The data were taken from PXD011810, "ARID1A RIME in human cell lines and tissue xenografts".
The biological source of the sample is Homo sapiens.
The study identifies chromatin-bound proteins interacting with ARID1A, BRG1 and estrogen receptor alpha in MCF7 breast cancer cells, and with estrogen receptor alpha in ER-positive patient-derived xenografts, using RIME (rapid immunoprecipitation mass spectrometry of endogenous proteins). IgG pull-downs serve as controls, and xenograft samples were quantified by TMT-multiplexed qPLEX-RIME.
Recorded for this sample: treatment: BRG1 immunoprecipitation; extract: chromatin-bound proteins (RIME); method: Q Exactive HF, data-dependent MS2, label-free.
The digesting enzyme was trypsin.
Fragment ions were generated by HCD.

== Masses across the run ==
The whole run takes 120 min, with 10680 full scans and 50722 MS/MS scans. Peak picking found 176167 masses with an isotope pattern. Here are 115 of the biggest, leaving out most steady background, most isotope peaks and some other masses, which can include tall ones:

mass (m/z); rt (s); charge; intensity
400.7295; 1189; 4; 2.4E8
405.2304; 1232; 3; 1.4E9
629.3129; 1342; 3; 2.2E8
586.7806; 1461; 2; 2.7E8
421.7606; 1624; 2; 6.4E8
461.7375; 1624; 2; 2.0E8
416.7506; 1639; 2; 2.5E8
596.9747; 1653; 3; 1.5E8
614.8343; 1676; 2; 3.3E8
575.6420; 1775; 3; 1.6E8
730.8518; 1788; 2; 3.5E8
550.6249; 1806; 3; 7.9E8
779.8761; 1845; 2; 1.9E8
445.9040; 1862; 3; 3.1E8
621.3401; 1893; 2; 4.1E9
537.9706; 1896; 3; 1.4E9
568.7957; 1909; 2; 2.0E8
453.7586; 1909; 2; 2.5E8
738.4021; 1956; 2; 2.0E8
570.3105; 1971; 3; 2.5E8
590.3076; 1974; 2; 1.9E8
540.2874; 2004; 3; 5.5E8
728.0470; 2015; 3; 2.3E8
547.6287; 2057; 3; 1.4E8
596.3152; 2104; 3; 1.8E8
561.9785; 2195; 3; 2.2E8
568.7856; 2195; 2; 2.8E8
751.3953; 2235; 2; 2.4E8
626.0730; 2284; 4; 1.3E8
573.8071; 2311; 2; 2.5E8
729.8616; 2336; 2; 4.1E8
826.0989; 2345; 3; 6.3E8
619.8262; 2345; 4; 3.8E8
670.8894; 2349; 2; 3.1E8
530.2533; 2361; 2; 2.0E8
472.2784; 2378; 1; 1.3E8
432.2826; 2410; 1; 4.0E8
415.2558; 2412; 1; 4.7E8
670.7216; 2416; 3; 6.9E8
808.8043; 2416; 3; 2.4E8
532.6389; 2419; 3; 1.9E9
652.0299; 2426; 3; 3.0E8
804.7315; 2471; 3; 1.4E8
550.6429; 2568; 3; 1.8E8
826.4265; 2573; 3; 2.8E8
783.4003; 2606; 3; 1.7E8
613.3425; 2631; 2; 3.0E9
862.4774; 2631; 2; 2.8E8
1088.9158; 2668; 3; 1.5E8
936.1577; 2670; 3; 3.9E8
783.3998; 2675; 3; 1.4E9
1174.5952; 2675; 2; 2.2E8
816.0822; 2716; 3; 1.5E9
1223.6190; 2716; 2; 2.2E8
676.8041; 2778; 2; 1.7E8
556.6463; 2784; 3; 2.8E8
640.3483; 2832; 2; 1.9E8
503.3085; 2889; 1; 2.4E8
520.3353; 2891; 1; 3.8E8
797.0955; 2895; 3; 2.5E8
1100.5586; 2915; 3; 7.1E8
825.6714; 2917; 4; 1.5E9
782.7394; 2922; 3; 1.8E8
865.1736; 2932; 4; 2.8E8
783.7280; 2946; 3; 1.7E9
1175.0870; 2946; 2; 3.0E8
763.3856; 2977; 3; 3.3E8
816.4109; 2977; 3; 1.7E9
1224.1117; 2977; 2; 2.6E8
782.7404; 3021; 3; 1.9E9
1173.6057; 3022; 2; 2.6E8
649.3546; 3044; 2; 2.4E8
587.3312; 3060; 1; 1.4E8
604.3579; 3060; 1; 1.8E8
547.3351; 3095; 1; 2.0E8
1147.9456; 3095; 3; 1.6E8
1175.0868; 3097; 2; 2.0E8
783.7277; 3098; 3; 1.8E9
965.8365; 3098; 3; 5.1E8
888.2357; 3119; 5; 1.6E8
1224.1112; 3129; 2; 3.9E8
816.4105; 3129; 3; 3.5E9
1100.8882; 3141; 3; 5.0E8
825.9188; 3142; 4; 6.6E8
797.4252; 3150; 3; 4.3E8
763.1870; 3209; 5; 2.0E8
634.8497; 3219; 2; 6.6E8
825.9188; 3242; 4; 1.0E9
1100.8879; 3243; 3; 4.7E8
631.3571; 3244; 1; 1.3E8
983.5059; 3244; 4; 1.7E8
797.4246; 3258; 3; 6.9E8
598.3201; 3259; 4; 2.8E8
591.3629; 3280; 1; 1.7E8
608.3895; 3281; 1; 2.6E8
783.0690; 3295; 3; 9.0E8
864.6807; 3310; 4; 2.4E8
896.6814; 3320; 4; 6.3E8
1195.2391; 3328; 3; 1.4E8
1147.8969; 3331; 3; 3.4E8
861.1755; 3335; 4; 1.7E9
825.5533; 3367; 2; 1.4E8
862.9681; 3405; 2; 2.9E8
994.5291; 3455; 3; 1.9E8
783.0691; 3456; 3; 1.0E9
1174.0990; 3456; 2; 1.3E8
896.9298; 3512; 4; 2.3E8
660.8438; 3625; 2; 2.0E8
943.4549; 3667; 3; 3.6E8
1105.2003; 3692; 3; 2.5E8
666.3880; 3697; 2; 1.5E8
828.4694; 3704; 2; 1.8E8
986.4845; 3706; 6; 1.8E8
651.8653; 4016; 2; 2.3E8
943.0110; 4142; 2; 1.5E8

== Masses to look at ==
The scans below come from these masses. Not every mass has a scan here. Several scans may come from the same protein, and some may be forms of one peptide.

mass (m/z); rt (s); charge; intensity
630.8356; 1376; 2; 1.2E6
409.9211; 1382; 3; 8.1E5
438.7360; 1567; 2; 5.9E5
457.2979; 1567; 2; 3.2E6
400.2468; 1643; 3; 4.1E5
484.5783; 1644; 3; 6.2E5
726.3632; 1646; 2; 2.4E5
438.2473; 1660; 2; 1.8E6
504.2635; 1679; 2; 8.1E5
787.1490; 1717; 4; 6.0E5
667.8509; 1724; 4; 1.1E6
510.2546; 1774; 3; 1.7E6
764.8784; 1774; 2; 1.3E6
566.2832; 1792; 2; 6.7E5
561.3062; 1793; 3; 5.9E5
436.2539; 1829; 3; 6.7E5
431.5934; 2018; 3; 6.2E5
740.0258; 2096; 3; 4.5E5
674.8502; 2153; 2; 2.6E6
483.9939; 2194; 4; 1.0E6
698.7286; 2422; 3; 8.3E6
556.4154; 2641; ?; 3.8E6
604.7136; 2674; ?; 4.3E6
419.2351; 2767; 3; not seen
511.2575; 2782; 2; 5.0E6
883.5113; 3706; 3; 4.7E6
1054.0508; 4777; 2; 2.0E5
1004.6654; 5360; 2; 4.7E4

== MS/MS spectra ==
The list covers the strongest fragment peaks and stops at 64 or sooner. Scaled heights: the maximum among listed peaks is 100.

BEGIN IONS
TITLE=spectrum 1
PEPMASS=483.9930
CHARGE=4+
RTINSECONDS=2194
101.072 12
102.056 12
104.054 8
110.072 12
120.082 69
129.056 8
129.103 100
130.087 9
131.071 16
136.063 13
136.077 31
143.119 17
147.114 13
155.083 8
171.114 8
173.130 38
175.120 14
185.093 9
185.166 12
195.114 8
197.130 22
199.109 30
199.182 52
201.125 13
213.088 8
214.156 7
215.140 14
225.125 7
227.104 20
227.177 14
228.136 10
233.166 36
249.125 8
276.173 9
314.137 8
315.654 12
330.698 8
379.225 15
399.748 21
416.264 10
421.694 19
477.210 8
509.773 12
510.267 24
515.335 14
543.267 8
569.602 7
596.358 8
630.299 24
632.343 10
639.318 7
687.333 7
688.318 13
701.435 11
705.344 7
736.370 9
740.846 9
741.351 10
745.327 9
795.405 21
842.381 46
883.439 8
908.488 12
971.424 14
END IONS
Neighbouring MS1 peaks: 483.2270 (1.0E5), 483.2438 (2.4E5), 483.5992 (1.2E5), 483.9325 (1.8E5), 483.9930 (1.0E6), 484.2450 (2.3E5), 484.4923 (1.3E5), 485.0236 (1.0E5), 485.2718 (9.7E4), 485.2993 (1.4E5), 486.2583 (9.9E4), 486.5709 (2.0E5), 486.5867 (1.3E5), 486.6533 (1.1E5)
Candidate: ILPESFFKEPDSGSHSR
Reliability: confident
Could also be: -
Fragment assignments: immonium F at 120.082 | a2 at 199.182 | y8 at 842.381 | y6 at 630.299 | y8 2+ at 421.694 | y1 at 175.120 | b2 at 227.177 | y9 at 971.424 | y6 2+ at 315.654 | immonium H at 110.072 | immonium E at 102.056 | y13 2+ isotope at 741.351 | y7 at 745.327 | y13 2+ at 740.846 | PESFFK internal at 736.370 | y5 at 543.267 | y9-H2O 2+ at 477.210 | PES internal at 314.137 | b12-NH3 2+ at 687.333 | y15 3+ at 569.602

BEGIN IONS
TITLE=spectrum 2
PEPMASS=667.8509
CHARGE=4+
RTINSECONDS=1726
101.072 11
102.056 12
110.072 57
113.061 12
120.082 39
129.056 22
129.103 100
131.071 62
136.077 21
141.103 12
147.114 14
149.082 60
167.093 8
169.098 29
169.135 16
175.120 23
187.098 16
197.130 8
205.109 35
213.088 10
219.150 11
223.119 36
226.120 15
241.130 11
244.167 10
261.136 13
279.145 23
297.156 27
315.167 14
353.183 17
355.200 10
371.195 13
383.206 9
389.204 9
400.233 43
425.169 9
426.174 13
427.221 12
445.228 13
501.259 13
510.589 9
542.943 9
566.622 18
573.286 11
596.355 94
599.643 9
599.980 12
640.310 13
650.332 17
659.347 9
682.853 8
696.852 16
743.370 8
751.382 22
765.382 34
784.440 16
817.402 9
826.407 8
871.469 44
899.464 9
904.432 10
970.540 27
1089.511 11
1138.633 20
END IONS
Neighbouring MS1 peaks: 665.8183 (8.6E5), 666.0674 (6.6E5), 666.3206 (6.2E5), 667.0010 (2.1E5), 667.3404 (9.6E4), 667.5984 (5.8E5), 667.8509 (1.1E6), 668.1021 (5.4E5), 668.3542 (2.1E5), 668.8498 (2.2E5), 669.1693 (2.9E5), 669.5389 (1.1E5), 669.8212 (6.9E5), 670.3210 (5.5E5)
Candidate: KAMNQPLNHMNLHPAVSSTPVPQR via the M+1 peak
Reliability: confident
Could also be: -
Fragment assignments: y5 at 596.355 | immonium H at 110.072 | y8 at 871.469 | y3 at 400.233 | b4 2+ at 223.119 | b13 2+ at 765.382 | y9 at 970.540 | y1 at 175.120 | y11 at 1138.633 | b15 3+ at 566.622 | y7 at 784.440 | b12 2+ at 696.852 | b11 2+ at 640.310 | b4 at 445.228 | b16 3+ isotope at 599.980 | immonium Q at 101.072 | b5 at 573.286 | PAVS internal at 355.200 | b13 3+ at 510.589 | y3-NH3 at 383.206 | b14 3+ at 542.943 | b16 3+ at 599.643

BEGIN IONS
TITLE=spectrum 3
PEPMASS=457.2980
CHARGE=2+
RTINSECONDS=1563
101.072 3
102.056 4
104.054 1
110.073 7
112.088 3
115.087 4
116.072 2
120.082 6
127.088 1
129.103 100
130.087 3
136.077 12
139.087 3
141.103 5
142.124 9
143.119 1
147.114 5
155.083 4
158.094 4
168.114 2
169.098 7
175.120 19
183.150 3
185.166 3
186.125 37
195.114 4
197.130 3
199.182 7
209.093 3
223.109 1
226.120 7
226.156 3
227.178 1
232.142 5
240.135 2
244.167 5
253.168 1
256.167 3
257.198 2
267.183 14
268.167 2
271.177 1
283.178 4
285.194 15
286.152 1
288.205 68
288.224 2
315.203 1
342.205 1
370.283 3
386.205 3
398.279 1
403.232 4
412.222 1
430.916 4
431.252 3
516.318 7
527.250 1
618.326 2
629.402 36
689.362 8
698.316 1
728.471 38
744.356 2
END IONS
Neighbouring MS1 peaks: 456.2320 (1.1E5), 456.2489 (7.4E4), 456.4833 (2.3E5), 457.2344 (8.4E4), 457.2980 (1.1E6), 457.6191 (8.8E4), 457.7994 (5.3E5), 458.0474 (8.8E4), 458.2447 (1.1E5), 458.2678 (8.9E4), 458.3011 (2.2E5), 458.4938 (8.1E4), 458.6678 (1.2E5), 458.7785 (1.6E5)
Candidate: GKVLIDIR
Reliability: confident
Could also be: -
Fragment assignments: y2 at 288.205 | y6 at 728.471 | b2 at 186.125 | y5 at 629.402 | y1 at 175.120 | b3 at 285.194 | b3-H2O at 267.183 | b2-NH3 at 169.098 | LI-CO internal at 199.182 | y4 at 516.318 | y3 at 403.232 | y1-NH3 at 158.094 | a4 at 370.283 | immonium R-NH3 at 112.088 | y3-NH3 at 386.205 | b3-NH3 at 268.167 | a3 at 257.198 | b2-H2O at 168.114 | b4 at 398.279 | LI internal at 227.178 | y5 2+ at 315.203 | y2-NH3 at 271.177 | LID internal at 342.205

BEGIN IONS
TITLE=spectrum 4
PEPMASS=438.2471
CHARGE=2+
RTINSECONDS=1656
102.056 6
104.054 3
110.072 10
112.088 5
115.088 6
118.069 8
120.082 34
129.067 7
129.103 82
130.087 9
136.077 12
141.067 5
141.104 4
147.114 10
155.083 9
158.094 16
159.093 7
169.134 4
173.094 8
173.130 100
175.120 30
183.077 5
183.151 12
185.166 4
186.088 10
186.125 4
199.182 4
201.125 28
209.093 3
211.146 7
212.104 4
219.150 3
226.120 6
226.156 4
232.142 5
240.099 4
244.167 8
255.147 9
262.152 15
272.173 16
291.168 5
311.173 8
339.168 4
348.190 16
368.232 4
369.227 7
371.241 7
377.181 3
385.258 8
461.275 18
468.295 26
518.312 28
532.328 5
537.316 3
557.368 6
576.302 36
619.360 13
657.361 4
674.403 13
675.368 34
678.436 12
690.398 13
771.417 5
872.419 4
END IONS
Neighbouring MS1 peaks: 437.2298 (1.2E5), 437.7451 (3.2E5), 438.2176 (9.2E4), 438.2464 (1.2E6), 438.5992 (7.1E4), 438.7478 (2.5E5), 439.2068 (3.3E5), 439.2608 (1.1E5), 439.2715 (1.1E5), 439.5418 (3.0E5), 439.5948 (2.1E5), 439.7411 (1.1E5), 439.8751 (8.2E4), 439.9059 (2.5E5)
Candidate: NAASFPLR
Reliability: probable
Could also be: EAGVFVPR via the M+1 peak - unlikely
Fragment assignments for the leading candidate: immonium F at 120.082 | y1 at 175.120 | a2 at 158.094 | y5 at 619.360 | y6 at 690.398 | b2 at 186.088 | y3 at 385.258 | y4 at 532.328 | immonium R-NH3 at 112.088 | b3-NH3 at 240.099 | y3-NH3 at 368.232

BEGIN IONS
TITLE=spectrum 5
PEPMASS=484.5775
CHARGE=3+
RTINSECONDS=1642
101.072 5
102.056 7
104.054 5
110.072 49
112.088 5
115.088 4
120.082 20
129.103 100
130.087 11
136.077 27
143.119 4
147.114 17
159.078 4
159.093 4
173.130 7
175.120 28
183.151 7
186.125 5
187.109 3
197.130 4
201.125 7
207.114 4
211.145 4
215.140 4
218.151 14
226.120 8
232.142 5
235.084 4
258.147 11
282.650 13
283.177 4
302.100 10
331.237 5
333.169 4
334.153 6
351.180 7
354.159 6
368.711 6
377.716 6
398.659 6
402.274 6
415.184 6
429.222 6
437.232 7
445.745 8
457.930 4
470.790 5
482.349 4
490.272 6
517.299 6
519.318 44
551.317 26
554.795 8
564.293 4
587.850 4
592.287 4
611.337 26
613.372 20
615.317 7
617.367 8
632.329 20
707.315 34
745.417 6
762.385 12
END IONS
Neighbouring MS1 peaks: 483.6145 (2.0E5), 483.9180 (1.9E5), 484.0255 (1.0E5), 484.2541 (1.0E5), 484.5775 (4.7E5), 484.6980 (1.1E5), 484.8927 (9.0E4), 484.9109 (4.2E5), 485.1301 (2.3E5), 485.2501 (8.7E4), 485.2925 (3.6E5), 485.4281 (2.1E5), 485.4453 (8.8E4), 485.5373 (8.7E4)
Candidate: SGRQYDIDDAIAK
Reliability: confident
Could also be: -
Fragment assignments: y1-H2O at 129.103 | b6 at 707.315 | immonium Y at 136.077 | y6 at 632.329 | y1 at 147.114 | y2 at 218.151 | y1-NH3 at 130.087 | DDA internal at 302.100 | y2-NH3 at 201.125 | y5 at 517.299 | b6 2+ at 354.159 | y4 at 402.274 | y7 at 745.417 | IDDA internal at 415.184 | b4 at 429.222 | immonium R-NH3 at 112.088 | immonium Q at 101.072 | y3 at 331.237 | b5 at 592.287 | a5 at 564.293

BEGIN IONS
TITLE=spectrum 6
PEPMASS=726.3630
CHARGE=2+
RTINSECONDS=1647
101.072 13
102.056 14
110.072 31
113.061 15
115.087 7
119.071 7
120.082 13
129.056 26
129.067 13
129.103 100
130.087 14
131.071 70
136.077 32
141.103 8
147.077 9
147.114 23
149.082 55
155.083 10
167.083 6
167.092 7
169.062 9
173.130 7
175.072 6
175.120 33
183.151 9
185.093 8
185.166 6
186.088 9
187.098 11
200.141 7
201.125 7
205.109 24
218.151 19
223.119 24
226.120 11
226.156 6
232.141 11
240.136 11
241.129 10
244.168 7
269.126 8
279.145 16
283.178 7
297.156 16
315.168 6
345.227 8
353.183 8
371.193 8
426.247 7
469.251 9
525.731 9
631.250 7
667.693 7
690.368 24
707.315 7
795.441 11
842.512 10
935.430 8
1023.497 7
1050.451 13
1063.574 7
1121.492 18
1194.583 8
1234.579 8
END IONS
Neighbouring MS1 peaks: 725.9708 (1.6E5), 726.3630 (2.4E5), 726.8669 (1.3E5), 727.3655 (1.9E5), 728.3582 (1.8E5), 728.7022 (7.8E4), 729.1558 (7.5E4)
Same neutral mass as scan 5, at another charge and at about the same time. Recurring here: that scan's b6, y1 and y2.
Candidate: SGRQYDIDDAIAK
Reliability: confident
Could also be: -
Fragment assignments: y1-H2O at 129.103 | immonium Y at 136.077 | y1 at 147.114 | y2 at 218.151 | b10 at 1121.492 | y1-NH3 at 130.087 | immonium Q at 101.072 | b9 at 1050.451 | b9 2+ at 525.731 | b8 at 935.430 | b11 at 1234.579 | y2-H2O at 200.141 | y2-NH3 at 201.125 | b6 at 707.315 | y9 at 1023.497

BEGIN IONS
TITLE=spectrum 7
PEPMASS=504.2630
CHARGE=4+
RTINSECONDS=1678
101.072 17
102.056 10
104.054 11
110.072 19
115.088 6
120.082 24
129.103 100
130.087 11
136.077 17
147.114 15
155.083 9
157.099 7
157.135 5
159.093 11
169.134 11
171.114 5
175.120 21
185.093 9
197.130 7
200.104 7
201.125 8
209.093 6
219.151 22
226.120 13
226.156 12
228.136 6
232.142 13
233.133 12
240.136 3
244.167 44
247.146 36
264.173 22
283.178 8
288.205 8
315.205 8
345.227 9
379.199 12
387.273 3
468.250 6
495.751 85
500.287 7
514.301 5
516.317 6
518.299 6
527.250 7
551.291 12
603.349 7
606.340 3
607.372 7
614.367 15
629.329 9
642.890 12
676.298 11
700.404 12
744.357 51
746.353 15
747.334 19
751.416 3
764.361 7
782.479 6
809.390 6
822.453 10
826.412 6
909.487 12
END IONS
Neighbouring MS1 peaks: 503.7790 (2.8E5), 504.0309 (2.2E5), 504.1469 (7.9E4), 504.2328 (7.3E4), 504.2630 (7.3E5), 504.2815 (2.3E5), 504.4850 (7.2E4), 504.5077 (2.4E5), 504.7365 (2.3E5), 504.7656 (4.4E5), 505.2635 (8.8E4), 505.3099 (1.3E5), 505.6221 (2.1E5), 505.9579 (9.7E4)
Candidate: GKAHAAVWNAQEAQADFAK via the M+1 peak
Reliability: possible
Could also be: -
Fragment assignments: y1-H2O at 129.103 | immonium F at 120.082 | immonium H at 110.072 | immonium Q at 101.072 | y1 at 147.114 | y5 at 551.291 | b5 2+ at 233.133 | y1-NH3 at 130.087 | immonium W at 159.093 | immonium E at 102.056 | y2-NH3 at 201.125 | b9 2+ at 468.250 | b3-NH3 at 240.136

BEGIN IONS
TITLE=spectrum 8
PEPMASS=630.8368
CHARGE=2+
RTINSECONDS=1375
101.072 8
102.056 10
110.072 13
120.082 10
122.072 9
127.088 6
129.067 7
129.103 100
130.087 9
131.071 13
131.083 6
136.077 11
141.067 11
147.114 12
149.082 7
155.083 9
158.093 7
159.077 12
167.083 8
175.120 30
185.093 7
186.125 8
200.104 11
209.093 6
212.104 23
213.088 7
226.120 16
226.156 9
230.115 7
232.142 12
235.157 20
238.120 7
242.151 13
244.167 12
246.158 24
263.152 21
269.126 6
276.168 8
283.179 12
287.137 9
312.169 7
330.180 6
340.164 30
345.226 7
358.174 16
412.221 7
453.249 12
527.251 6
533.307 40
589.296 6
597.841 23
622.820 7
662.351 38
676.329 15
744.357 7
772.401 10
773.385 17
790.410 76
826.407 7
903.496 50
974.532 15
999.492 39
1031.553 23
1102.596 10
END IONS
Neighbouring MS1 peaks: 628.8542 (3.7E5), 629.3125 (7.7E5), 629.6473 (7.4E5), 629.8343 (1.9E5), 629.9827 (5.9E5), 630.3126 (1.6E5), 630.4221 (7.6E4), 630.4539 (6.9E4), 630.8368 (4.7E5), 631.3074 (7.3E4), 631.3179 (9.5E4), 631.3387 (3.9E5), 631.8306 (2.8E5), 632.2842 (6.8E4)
Candidate: GTAGAIQEGSITR
Reliability: confident
Could also be: -
Fragment assignments: y7 at 790.410 | y8 at 903.496 | y5 at 533.307 | y6 at 662.351 | b5-H2O at 340.164 | y1 at 175.120 | y10 at 1031.553 | b3-H2O at 212.104 | y7-NH3 at 773.385 | b5 at 358.174 | y9 at 974.532 | IQ internal at 242.151 | b6-H2O at 453.249 | b2 at 159.077 | b2-H2O at 141.067 | AGA internal at 200.104 | y7-H2O at 772.401 | immonium E at 102.056 | y11 at 1102.596 | b4 at 287.137 | y2 at 276.168 | immonium Q at 101.072 | b3 at 230.115 | y1-NH3 at 158.093 | AG internal at 129.067 | b4-H2O at 269.126 | a2 at 131.083 | a5 at 330.180

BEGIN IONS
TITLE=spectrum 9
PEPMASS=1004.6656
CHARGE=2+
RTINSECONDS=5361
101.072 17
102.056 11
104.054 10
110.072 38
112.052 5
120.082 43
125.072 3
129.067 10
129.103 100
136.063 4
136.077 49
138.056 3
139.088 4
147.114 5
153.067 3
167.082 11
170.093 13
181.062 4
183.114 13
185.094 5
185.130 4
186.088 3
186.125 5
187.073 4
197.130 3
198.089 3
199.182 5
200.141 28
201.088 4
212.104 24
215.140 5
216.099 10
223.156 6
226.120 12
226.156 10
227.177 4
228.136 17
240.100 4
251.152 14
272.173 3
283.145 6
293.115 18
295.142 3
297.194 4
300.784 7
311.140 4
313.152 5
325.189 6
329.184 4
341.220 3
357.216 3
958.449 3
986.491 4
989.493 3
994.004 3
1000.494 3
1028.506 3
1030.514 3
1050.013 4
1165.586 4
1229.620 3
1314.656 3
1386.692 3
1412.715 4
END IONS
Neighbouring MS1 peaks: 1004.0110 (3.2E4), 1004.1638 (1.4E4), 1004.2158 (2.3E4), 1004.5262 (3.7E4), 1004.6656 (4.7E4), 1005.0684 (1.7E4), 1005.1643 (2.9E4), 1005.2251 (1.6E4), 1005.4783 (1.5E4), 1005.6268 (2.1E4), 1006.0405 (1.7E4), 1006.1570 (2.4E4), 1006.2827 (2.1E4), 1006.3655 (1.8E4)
Candidate: not identified

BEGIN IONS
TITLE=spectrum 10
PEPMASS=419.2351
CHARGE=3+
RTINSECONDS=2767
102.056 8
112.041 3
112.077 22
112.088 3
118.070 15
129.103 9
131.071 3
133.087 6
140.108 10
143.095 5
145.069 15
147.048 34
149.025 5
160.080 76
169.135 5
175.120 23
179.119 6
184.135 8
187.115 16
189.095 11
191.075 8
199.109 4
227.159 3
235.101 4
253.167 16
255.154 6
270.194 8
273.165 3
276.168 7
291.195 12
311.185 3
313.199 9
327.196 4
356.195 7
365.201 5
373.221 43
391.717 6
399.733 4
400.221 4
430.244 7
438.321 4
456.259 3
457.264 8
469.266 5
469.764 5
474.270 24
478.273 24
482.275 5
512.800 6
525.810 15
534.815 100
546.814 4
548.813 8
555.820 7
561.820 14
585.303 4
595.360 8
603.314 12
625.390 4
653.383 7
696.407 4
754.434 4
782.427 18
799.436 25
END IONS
Candidate: NGPGMLVLTPTR
Reliability: probable
Could also be: -
Fragment assignments: y3 at 373.221 | y4 at 474.270 | y1 at 175.120 | b8 at 782.427 | y3 2+ at 187.115 | y8-NH3 2+ at 457.264 | y2 at 276.168 | y3-NH3 at 356.195 | a8 at 754.434 | immonium R-NH3 at 112.088 | y4-H2O at 456.259

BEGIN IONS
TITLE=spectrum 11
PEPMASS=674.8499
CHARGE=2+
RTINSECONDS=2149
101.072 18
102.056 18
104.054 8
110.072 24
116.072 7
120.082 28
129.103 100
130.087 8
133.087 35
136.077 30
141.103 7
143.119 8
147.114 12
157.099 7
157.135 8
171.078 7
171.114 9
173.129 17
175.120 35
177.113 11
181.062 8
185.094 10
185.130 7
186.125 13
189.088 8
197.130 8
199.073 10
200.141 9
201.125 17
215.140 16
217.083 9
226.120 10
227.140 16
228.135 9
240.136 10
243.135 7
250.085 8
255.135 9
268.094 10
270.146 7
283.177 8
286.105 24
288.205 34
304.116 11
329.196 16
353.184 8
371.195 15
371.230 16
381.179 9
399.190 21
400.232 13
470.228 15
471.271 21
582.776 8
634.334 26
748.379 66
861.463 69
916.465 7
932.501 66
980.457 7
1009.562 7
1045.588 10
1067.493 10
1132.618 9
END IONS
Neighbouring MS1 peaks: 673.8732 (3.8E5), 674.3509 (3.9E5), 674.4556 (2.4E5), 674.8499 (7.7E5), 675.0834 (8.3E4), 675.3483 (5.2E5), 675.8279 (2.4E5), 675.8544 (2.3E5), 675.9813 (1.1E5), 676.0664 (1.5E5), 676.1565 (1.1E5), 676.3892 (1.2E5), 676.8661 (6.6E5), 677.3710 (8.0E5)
Candidate: ESSLALNYAAGPR
Reliability: confident
Could also be: -
Fragment assignments: y8 at 861.463 | y7 at 748.379 | y9 at 932.501 | y1 at 175.120 | immonium Y at 136.077 | y6 at 634.334 | b3-H2O at 286.105 | b4-H2O at 399.190 | y5 at 471.271 | a1 at 102.056 | SL internal at 201.125 | SL-CO internal at 173.129 | y3 at 329.196 | b5-H2O at 470.228 | y4 at 400.232 | b3 at 304.116 | b2-H2O at 199.073 | AGP internal at 226.120 | y10 at 1045.588 | LN-CO internal at 200.141 | LN internal at 228.135 | y11 at 1132.618 | b2 at 217.083 | a2 at 189.088 | LA-CO internal at 157.135 | LA internal at 185.130

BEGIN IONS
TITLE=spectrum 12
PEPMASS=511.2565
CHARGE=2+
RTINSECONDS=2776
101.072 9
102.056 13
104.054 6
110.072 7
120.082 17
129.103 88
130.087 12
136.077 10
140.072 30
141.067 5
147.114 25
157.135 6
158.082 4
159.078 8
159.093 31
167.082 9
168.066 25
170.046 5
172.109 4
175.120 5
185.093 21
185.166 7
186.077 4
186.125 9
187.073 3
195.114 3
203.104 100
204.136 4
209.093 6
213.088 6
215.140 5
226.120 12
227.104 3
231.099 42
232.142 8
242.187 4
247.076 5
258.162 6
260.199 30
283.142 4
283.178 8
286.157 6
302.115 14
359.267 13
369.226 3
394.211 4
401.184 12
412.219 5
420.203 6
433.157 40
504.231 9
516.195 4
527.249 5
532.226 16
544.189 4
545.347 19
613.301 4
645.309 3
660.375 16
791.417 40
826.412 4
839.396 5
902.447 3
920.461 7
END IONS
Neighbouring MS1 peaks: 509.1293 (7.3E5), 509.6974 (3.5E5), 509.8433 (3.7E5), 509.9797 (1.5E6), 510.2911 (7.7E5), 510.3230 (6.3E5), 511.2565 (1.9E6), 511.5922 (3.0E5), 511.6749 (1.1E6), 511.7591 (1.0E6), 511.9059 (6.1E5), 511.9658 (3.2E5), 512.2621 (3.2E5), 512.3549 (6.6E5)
Candidate: TEMDWVLK
Reliability: confident
Could also be: -
Fragment assignments: a2 at 203.104 | y1-H2O at 129.103 | b2 at 231.099 | MDW internal at 433.157 | y6 at 791.417 | immonium W at 159.093 | y2 at 260.199 | y1 at 147.114 | y4 at 545.347 | y5 at 660.375 | MDWV internal at 532.226 | DW internal at 302.115 | y3 at 359.267 | immonium E at 102.056 | DWV internal at 401.184 | y1-NH3 at 130.087 | y7 at 920.461 | WV internal at 286.157 | b2-H2O at 213.088 | immonium M at 104.054 | WV-CO internal at 258.162 | MD internal at 247.076 | y2-H2O at 242.187 | y7-H2O at 902.447

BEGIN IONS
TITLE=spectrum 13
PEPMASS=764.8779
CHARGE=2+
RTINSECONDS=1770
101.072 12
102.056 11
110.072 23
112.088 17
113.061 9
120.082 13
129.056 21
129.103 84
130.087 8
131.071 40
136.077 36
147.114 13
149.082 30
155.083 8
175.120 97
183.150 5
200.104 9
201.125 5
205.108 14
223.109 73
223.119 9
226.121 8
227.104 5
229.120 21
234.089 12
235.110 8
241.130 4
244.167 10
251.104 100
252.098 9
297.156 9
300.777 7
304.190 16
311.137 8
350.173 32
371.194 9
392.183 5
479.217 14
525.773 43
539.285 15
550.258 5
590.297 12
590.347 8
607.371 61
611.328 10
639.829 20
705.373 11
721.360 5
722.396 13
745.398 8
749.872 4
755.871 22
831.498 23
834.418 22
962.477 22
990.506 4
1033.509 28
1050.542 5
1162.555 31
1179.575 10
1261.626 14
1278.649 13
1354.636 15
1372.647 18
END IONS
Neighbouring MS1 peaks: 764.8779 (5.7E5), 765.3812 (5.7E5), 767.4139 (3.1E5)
Candidate: SYVEAQEDYLRR
Reliability: confident
Could also be: -
Fragment assignments: b2 at 251.104 | y1 at 175.120 | a2 at 223.109 | y4 at 607.371 | y8 2+ at 525.773 | immonium Y at 136.077 | b3 at 350.173 | y9-NH3 at 1162.555 | y8-NH3 at 1033.509 | p-H2O 2+ at 755.871 | y6-NH3 at 834.418 | y7-NH3 at 962.477 | VE internal at 229.120 | y10 2+ at 639.829 | immonium R-NH3 at 112.088 | b11 at 1354.636 | b4 at 479.217 | y10-NH3 at 1261.626 | y5 at 722.396 | y10 at 1278.649 | immonium Q at 101.072 | y9 2+ at 590.297 | immonium E at 102.056 | y5-NH3 at 705.373 | y9 at 1179.575 | AQ internal at 200.104 | y4-NH3 at 590.347 | b5 at 550.258 | y8 at 1050.542 | YVE internal at 392.183 | VE-CO internal at 201.125 | y11 2+ at 721.360

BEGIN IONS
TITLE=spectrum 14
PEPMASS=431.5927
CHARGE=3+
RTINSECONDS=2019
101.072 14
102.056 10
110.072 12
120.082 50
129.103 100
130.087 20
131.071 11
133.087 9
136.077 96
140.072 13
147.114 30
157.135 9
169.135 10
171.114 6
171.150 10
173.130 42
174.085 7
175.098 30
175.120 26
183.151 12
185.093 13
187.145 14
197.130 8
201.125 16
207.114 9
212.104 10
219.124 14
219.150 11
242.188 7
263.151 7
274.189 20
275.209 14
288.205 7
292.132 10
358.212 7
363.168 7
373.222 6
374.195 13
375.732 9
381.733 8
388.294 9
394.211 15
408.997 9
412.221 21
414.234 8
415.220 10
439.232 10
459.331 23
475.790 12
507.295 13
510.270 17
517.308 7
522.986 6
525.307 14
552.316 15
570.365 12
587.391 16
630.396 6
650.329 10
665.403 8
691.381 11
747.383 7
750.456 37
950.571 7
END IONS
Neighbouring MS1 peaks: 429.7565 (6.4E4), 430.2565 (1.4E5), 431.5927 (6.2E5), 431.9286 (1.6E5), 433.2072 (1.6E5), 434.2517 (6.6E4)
Candidate: QTLSIYQALKK
Reliability: confident
Could also be: -
Fragment assignments: y1-H2O at 129.103 | immonium Y at 136.077 | y6 at 750.456 | y1 at 147.114 | y4 at 459.331 | b4-H2O at 412.221 | y1-NH3 at 130.087 | y5 at 587.391 | y2 at 275.209 | b5-H2O at 525.307 | a1 at 101.072 | y5-NH3 at 570.365 | y8 2+ at 475.790 | b2-H2O at 212.104 | y6 2+ at 375.732 | y3 at 388.294 | YQA internal at 363.168 | y8 at 950.571

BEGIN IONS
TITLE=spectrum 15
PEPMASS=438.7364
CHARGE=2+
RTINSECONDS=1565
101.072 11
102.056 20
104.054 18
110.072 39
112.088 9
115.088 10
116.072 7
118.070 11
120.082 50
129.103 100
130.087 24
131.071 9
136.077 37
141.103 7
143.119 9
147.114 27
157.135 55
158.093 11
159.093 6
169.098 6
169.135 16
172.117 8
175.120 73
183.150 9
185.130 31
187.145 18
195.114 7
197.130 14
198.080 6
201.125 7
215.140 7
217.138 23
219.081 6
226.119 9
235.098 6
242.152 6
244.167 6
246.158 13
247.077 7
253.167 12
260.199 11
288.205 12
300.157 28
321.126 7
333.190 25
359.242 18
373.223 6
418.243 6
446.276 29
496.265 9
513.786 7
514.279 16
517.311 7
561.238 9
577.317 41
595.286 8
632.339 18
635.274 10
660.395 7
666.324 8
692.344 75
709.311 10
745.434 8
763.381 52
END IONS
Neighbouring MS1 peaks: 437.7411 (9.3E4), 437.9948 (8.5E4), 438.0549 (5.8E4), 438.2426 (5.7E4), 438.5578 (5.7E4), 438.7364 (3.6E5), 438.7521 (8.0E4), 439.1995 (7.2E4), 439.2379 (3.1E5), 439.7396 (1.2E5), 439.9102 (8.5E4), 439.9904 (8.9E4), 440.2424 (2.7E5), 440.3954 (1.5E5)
Candidate: LADMIASR
Reliability: confident
Could also be: -
Fragment assignments: y6 at 692.344 | y1 at 175.120 | a2 at 157.135 | y7 at 763.381 | y5 at 577.317 | b2 at 185.130 | y4 at 446.276 | b3 at 300.157 | y3 at 333.190 | immonium M at 104.054 | y1-NH3 at 158.093 | immonium R-NH3 at 112.088

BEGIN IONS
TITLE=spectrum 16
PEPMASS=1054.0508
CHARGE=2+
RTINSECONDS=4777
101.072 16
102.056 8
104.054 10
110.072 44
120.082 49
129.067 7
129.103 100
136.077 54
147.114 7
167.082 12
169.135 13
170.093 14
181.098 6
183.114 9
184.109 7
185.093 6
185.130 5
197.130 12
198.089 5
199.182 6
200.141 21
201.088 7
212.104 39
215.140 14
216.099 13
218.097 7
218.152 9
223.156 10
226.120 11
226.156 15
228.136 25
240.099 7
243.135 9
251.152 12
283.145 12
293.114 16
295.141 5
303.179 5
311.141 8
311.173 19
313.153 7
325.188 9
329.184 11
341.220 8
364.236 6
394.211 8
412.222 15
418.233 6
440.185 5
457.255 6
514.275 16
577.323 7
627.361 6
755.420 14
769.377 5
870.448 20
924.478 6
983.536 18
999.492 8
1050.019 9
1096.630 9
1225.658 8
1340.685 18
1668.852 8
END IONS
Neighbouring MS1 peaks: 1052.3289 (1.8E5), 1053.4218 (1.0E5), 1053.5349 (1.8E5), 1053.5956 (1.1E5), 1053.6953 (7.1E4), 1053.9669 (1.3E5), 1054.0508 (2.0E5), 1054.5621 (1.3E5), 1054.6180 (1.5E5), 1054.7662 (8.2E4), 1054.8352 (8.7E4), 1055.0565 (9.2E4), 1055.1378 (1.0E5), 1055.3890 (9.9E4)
Candidate: ELPVNTLDELIDQLGGPQR
Reliability: probable
Could also be: -
Fragment assignments: y8 at 870.448 | y9 at 983.536 | y12 at 1340.685 | immonium Q at 101.072 | y5 at 514.275 | a2 at 215.140 | y7 at 755.420 | b2 at 243.135 | y11 at 1225.658 | y15 at 1668.852 | a1 at 102.056 | y6 at 627.361 | y17-NH3 2+ at 924.478 | y4 at 457.255 | y2 at 303.179

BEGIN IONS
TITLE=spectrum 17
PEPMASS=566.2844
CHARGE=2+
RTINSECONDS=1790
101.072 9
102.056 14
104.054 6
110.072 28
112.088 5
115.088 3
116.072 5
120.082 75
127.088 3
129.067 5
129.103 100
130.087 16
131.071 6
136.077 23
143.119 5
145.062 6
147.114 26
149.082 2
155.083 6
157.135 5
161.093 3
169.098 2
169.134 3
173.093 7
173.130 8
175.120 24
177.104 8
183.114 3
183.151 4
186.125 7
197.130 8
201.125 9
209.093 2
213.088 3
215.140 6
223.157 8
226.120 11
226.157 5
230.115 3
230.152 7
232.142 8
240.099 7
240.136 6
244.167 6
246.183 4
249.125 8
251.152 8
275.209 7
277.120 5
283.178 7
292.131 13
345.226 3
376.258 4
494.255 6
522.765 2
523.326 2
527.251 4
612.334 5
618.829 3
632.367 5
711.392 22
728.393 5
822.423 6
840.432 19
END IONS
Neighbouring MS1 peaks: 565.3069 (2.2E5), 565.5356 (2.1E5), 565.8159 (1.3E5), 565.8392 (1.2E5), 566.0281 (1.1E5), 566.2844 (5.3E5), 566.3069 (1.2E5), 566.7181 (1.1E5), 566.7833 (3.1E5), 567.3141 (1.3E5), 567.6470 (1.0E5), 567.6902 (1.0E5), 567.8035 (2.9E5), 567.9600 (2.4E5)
Candidate: SGFEGMFTKK
Reliability: confident
Could also be: -
Fragment assignments: y1-H2O at 129.103 | immonium F at 120.082 | y1 at 147.114 | y6 at 711.392 | y7 at 840.432 | y1-NH3 at 130.087 | immonium E at 102.056 | b3 at 292.131 | y2 at 275.209 | immonium M at 104.054 | y7-H2O at 822.423 | b2 at 145.062 | y8 2+ at 494.255 | y3 at 376.258 | y9 2+ at 522.765 | y4 at 523.326

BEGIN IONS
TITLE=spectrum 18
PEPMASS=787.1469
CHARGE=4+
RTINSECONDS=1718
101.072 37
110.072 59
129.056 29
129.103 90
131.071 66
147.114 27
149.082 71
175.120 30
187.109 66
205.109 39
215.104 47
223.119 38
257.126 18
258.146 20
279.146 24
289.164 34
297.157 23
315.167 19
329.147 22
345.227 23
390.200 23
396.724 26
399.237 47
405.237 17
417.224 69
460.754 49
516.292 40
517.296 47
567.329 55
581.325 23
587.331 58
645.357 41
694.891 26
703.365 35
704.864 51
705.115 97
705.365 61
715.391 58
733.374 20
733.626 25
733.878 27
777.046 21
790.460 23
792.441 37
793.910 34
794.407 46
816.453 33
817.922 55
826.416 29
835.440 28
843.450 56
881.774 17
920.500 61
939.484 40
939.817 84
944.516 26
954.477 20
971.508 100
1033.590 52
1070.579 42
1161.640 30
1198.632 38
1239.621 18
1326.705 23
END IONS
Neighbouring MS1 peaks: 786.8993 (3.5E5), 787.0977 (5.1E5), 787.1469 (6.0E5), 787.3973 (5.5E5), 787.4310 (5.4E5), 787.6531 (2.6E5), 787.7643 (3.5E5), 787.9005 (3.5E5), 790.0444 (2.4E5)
Candidate: DVNPGGKEETPGQRPAVTETHQLAELNEK via the M+1 peak
Reliability: possible
Could also be: DVNPGGKEETPGQ[Deamidated]RPAVTETHQLAELNEK - unlikely; DVNPGGKEETPGQRPAVTETHQ[Deamidated]LAELNEK - unlikely
Fragment assignments for the leading candidate: y26 4+ isotope at 705.115 | y1-H2O at 129.103 | y26 3+ isotope at 939.817 | a2 at 187.109 | y26 4+ 2nd isotope at 705.365 | immonium H at 110.072 | y26 4+ at 704.864 | b2 at 215.104 | y26 3+ at 939.484 | immonium Q at 101.072 | y6 at 703.365 | y7 at 816.453 | y22 3+ at 826.416 | y27 4+ 2nd isotope at 733.878 | y1 at 147.114 | y8 at 944.516 | y27 4+ isotope at 733.626 | y3 at 390.200 | b3 at 329.147 | b22 3+ at 777.046 | y2-H2O at 258.146 | y27 4+ at 733.374

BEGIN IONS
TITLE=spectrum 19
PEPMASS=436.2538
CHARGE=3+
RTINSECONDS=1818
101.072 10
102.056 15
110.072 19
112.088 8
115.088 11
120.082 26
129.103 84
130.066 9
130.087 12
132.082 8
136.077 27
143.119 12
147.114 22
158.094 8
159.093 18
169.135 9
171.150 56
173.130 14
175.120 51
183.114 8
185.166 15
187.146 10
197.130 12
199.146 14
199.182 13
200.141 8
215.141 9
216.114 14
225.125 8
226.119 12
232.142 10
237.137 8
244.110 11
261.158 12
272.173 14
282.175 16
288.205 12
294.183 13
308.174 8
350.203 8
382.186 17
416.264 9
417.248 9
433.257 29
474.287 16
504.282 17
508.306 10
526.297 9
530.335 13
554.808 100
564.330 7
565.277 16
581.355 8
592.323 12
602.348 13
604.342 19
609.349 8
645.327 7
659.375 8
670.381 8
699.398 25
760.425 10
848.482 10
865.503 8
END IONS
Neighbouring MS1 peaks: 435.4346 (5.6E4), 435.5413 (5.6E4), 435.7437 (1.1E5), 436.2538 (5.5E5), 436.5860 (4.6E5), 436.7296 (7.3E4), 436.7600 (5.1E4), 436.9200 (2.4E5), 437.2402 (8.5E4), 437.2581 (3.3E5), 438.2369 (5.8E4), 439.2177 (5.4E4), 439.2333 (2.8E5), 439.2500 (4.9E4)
Candidate: VVGWSGPVPRPR
Reliability: confident
Could also be: -
Fragment assignments: y10 2+ at 554.808 | a2 at 171.150 | y1 at 175.120 | y8 2+ at 433.257 | y11 2+ at 604.342 | immonium W at 159.093 | b2 at 199.146 | y2 at 272.173 | PVP internal at 294.183 | y8-NH3 at 848.482 | y4-NH3 at 508.306 | y9 2+ at 526.297 | y1-NH3 at 158.094 | immonium R-NH3 at 112.088 | y8 at 865.503

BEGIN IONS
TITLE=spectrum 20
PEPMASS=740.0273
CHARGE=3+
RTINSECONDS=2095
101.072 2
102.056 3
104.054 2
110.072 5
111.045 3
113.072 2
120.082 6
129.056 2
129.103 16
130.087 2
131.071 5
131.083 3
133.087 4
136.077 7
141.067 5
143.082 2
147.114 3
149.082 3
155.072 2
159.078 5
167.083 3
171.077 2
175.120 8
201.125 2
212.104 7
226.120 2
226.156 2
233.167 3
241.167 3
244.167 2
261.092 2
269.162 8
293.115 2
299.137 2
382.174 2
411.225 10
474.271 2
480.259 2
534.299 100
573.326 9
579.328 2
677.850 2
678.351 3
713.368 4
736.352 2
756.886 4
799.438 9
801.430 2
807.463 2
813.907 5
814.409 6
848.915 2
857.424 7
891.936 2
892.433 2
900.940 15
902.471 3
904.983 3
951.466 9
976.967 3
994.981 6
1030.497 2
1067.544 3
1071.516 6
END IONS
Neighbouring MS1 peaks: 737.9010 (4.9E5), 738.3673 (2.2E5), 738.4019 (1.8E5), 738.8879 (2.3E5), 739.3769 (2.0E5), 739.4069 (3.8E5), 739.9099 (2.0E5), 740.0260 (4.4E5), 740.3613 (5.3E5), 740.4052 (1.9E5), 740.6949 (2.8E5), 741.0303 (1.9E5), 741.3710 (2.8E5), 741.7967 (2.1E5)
Candidate: GTASTSSNSASSFVVFDGANRR
Reliability: confident
Could also be: -
Fragment assignments: y17 2+ at 900.940 | y5 at 573.326 | y18 2+ at 951.466 | y1 at 175.120 | b3-H2O at 212.104 | y16 2+ at 857.424 | y19 2+ at 994.981 | y15 2+ isotope at 814.409 | immonium F at 120.082 | b2-H2O at 141.067 | y15 2+ at 813.907 | b2 at 159.078 | y14 2+ at 756.886 | y13 2+ at 713.368 | y12 2+ isotope at 678.351 | a2 at 131.083 | y17-NH3 2+ at 892.433 | y20 2+ at 1030.497 | y12 2+ at 677.850 | b4-H2O at 299.137 | y16-NH3 2+ at 848.915 | y17-H2O 2+ at 891.936

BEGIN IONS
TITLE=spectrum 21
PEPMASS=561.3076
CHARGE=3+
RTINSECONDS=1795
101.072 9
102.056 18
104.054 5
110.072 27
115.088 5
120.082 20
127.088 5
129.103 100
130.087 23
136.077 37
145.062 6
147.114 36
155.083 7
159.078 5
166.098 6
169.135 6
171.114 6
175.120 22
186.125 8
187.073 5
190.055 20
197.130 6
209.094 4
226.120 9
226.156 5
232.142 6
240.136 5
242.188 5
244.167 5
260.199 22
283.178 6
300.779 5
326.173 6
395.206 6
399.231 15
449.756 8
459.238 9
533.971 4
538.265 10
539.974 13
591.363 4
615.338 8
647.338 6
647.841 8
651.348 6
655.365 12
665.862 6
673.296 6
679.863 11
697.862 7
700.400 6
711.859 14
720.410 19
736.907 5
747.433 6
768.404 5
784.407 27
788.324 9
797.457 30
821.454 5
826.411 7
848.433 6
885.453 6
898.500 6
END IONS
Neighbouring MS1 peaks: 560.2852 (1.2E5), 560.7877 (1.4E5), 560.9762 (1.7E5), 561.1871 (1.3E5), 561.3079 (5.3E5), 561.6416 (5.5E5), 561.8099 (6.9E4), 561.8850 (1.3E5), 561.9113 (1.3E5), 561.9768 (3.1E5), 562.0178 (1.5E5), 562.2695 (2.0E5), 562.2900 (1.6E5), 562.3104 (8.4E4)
Candidate: EGTRSPRTAHEISLK
Reliability: probable
Could also be: -
Fragment assignments: y1-H2O at 129.103 | y1 at 147.114 | y7 at 797.457 | b7 at 784.407 | immonium H at 110.072 | y1-NH3 at 130.087 | y2 at 260.199 | a1 at 102.056 | y7 2+ at 399.231 | b13 2+ at 711.859 | y8 2+ at 449.756 | y8 at 898.500 | b8 at 885.453 | b14 2+ at 768.404 | b2 at 187.073 | y2-H2O at 242.188 | a2 at 159.078

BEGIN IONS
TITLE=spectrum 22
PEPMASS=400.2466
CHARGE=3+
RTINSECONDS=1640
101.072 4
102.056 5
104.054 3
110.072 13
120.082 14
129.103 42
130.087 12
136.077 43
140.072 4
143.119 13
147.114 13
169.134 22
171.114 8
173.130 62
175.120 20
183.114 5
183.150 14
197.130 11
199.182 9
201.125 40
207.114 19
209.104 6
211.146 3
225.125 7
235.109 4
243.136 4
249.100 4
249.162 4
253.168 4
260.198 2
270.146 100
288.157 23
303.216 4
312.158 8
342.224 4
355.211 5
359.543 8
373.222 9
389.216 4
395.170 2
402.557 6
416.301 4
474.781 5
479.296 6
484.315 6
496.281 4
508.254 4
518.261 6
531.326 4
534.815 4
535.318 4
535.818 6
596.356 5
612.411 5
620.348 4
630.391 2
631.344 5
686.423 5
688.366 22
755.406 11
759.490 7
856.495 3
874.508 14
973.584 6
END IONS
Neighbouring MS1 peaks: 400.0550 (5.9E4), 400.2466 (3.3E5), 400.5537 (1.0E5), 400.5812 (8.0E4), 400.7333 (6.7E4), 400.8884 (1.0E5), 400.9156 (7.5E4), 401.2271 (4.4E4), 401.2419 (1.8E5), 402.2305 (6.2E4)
Candidate: KLVPWVDTIK
Reliability: probable
Could also be: -
Fragment assignments: y1-H2O at 129.103 | y1 at 147.114 | y1-NH3 at 130.087 | y9 2+ at 535.818 | b4-NH3 2+ at 211.146 | y2 at 260.198

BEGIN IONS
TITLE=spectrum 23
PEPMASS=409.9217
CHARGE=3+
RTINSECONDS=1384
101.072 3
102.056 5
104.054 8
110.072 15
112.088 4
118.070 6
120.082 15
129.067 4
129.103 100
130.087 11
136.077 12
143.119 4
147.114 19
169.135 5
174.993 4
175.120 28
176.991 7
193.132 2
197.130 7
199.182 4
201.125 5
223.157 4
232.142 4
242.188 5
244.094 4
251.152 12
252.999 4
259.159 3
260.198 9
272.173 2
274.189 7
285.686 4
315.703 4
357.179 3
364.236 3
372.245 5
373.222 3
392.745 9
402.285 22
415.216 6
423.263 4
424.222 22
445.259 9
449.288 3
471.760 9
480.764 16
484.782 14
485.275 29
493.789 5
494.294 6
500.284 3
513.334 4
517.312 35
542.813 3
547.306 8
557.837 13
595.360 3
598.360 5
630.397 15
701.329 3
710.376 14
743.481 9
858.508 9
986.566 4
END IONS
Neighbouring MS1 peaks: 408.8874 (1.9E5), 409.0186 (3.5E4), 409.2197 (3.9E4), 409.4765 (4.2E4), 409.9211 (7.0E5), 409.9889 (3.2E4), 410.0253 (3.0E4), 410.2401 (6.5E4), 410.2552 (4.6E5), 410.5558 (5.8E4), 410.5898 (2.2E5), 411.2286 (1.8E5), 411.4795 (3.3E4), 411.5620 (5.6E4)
Candidate: LKQDLLDKVR
Reliability: confident
Could also be: -
Fragment assignments: y4 at 517.312 | b4 at 485.275 | y1 at 175.120 | y3 at 402.285 | y5 at 630.397 | y8-H2O 2+ at 484.782 | y9 2+ at 557.837 | y7 at 858.508 | y6 at 743.481 | y2 at 274.189 | y8 2+ isotope at 494.294 | y8 2+ at 493.789 | b5 at 598.360 | b2 at 242.188 | y6 2+ at 372.245 | y8 at 986.566 | y5 2+ at 315.703 | immonium R-NH3 at 112.088 | y4-NH3 at 500.284 | QDL internal at 357.179 | y4 2+ at 259.159 | immonium Q at 101.072 | y3-NH3 2+ at 193.132

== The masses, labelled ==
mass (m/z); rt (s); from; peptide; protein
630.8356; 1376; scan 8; GTAGAIQEGSITR; NCOR1
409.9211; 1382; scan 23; LKQDLLDKVR; SBNO2
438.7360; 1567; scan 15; LADMIASR; ZFHX3
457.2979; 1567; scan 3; GKVLIDIR; SUB1
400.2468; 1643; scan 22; KLVPWVDTIK; NIPBL
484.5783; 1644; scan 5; SGRQYDIDDAIAK; PLEC
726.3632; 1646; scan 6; SGRQYDIDDAIAK; PLEC
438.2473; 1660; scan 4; NAASFPLR; NIPBL
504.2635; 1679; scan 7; GKAHAAVWNAQEAQADFAK via the M+1 peak (only a guess); AIP, if the peptide is right
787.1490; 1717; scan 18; DVNPGGKEETPGQRPAVTETHQLAELNEK via the M+1 peak (only a guess); SRRM2, if the peptide is right
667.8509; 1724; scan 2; KAMNQPLNHMNLHPAVSSTPVPQR via the M+1 peak; WWTR1
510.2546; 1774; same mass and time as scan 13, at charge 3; SYVEAQEDYLRR; NCOR2
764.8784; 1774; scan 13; SYVEAQEDYLRR; NCOR2
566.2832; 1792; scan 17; SGFEGMFTKK; RANBP2
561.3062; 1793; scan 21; EGTRSPRTAHEISLK; NCOR1
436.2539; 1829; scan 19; VVGWSGPVPRPR; HCFC1
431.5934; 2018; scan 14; QTLSIYQALKK; PLEC
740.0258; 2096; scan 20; GTASTSSNSASSFVVFDGANRR; ZFHX3
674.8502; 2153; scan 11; ESSLALNYAAGPR; NCOR2
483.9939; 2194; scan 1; ILPESFFKEPDSGSHSR; WWTR1
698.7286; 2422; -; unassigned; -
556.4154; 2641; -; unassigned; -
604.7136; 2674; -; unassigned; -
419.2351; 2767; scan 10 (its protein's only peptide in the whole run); NGPGMLVLTPTR; DDX53 (rests on one peptide)
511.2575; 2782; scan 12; TEMDWVLK; HNRNPF
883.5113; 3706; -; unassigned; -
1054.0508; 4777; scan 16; ELPVNTLDELIDQLGGPQR; SBNO2
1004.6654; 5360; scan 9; unassigned; -

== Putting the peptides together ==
- Scans 1 and 2: 2 peptides of WW domain-containing transcription regulator protein 1 (WWTR1, Q9GZV5). These scans cover residues 47-63 and 157-180 of its 400 residues.
- Scans 4 and 22: 2 peptides of Nipped-B-like protein (NIPBL, Q6KC79). These scans cover residues 266-273 and 2758-2767 of its 2804 residues.
- Scans 5, 6 and 14: 2 peptides of Plectin (PLEC, Q15149). These scans cover residues 3839-3849 and 4336-4348 of its 4684 residues.
- Scans 8 and 21: 2 peptides of Nuclear receptor corepressor 1 (NCOR1, O75376). These scans cover residues 1134-1146 and 1230-1244 of its 2440 residues.
- Scans 11 and 13: 2 peptides of Nuclear receptor corepressor 2 (NCOR2, Q9Y618). These scans cover residues 1362-1373 and 1717-1729 of its 2514 residues.
- Scans 15 and 20: 2 peptides of Zinc finger homeobox protein 3 (ZFHX3, Q15911). These scans cover residues 546-567 and 1715-1722 of its 3703 residues.
- Scans 16 and 23: 2 peptides of Protein strawberry notch homolog 2 (SBNO2, Q9Y2G9). These scans cover residues 714-723 and 728-746 of its 1366 residues.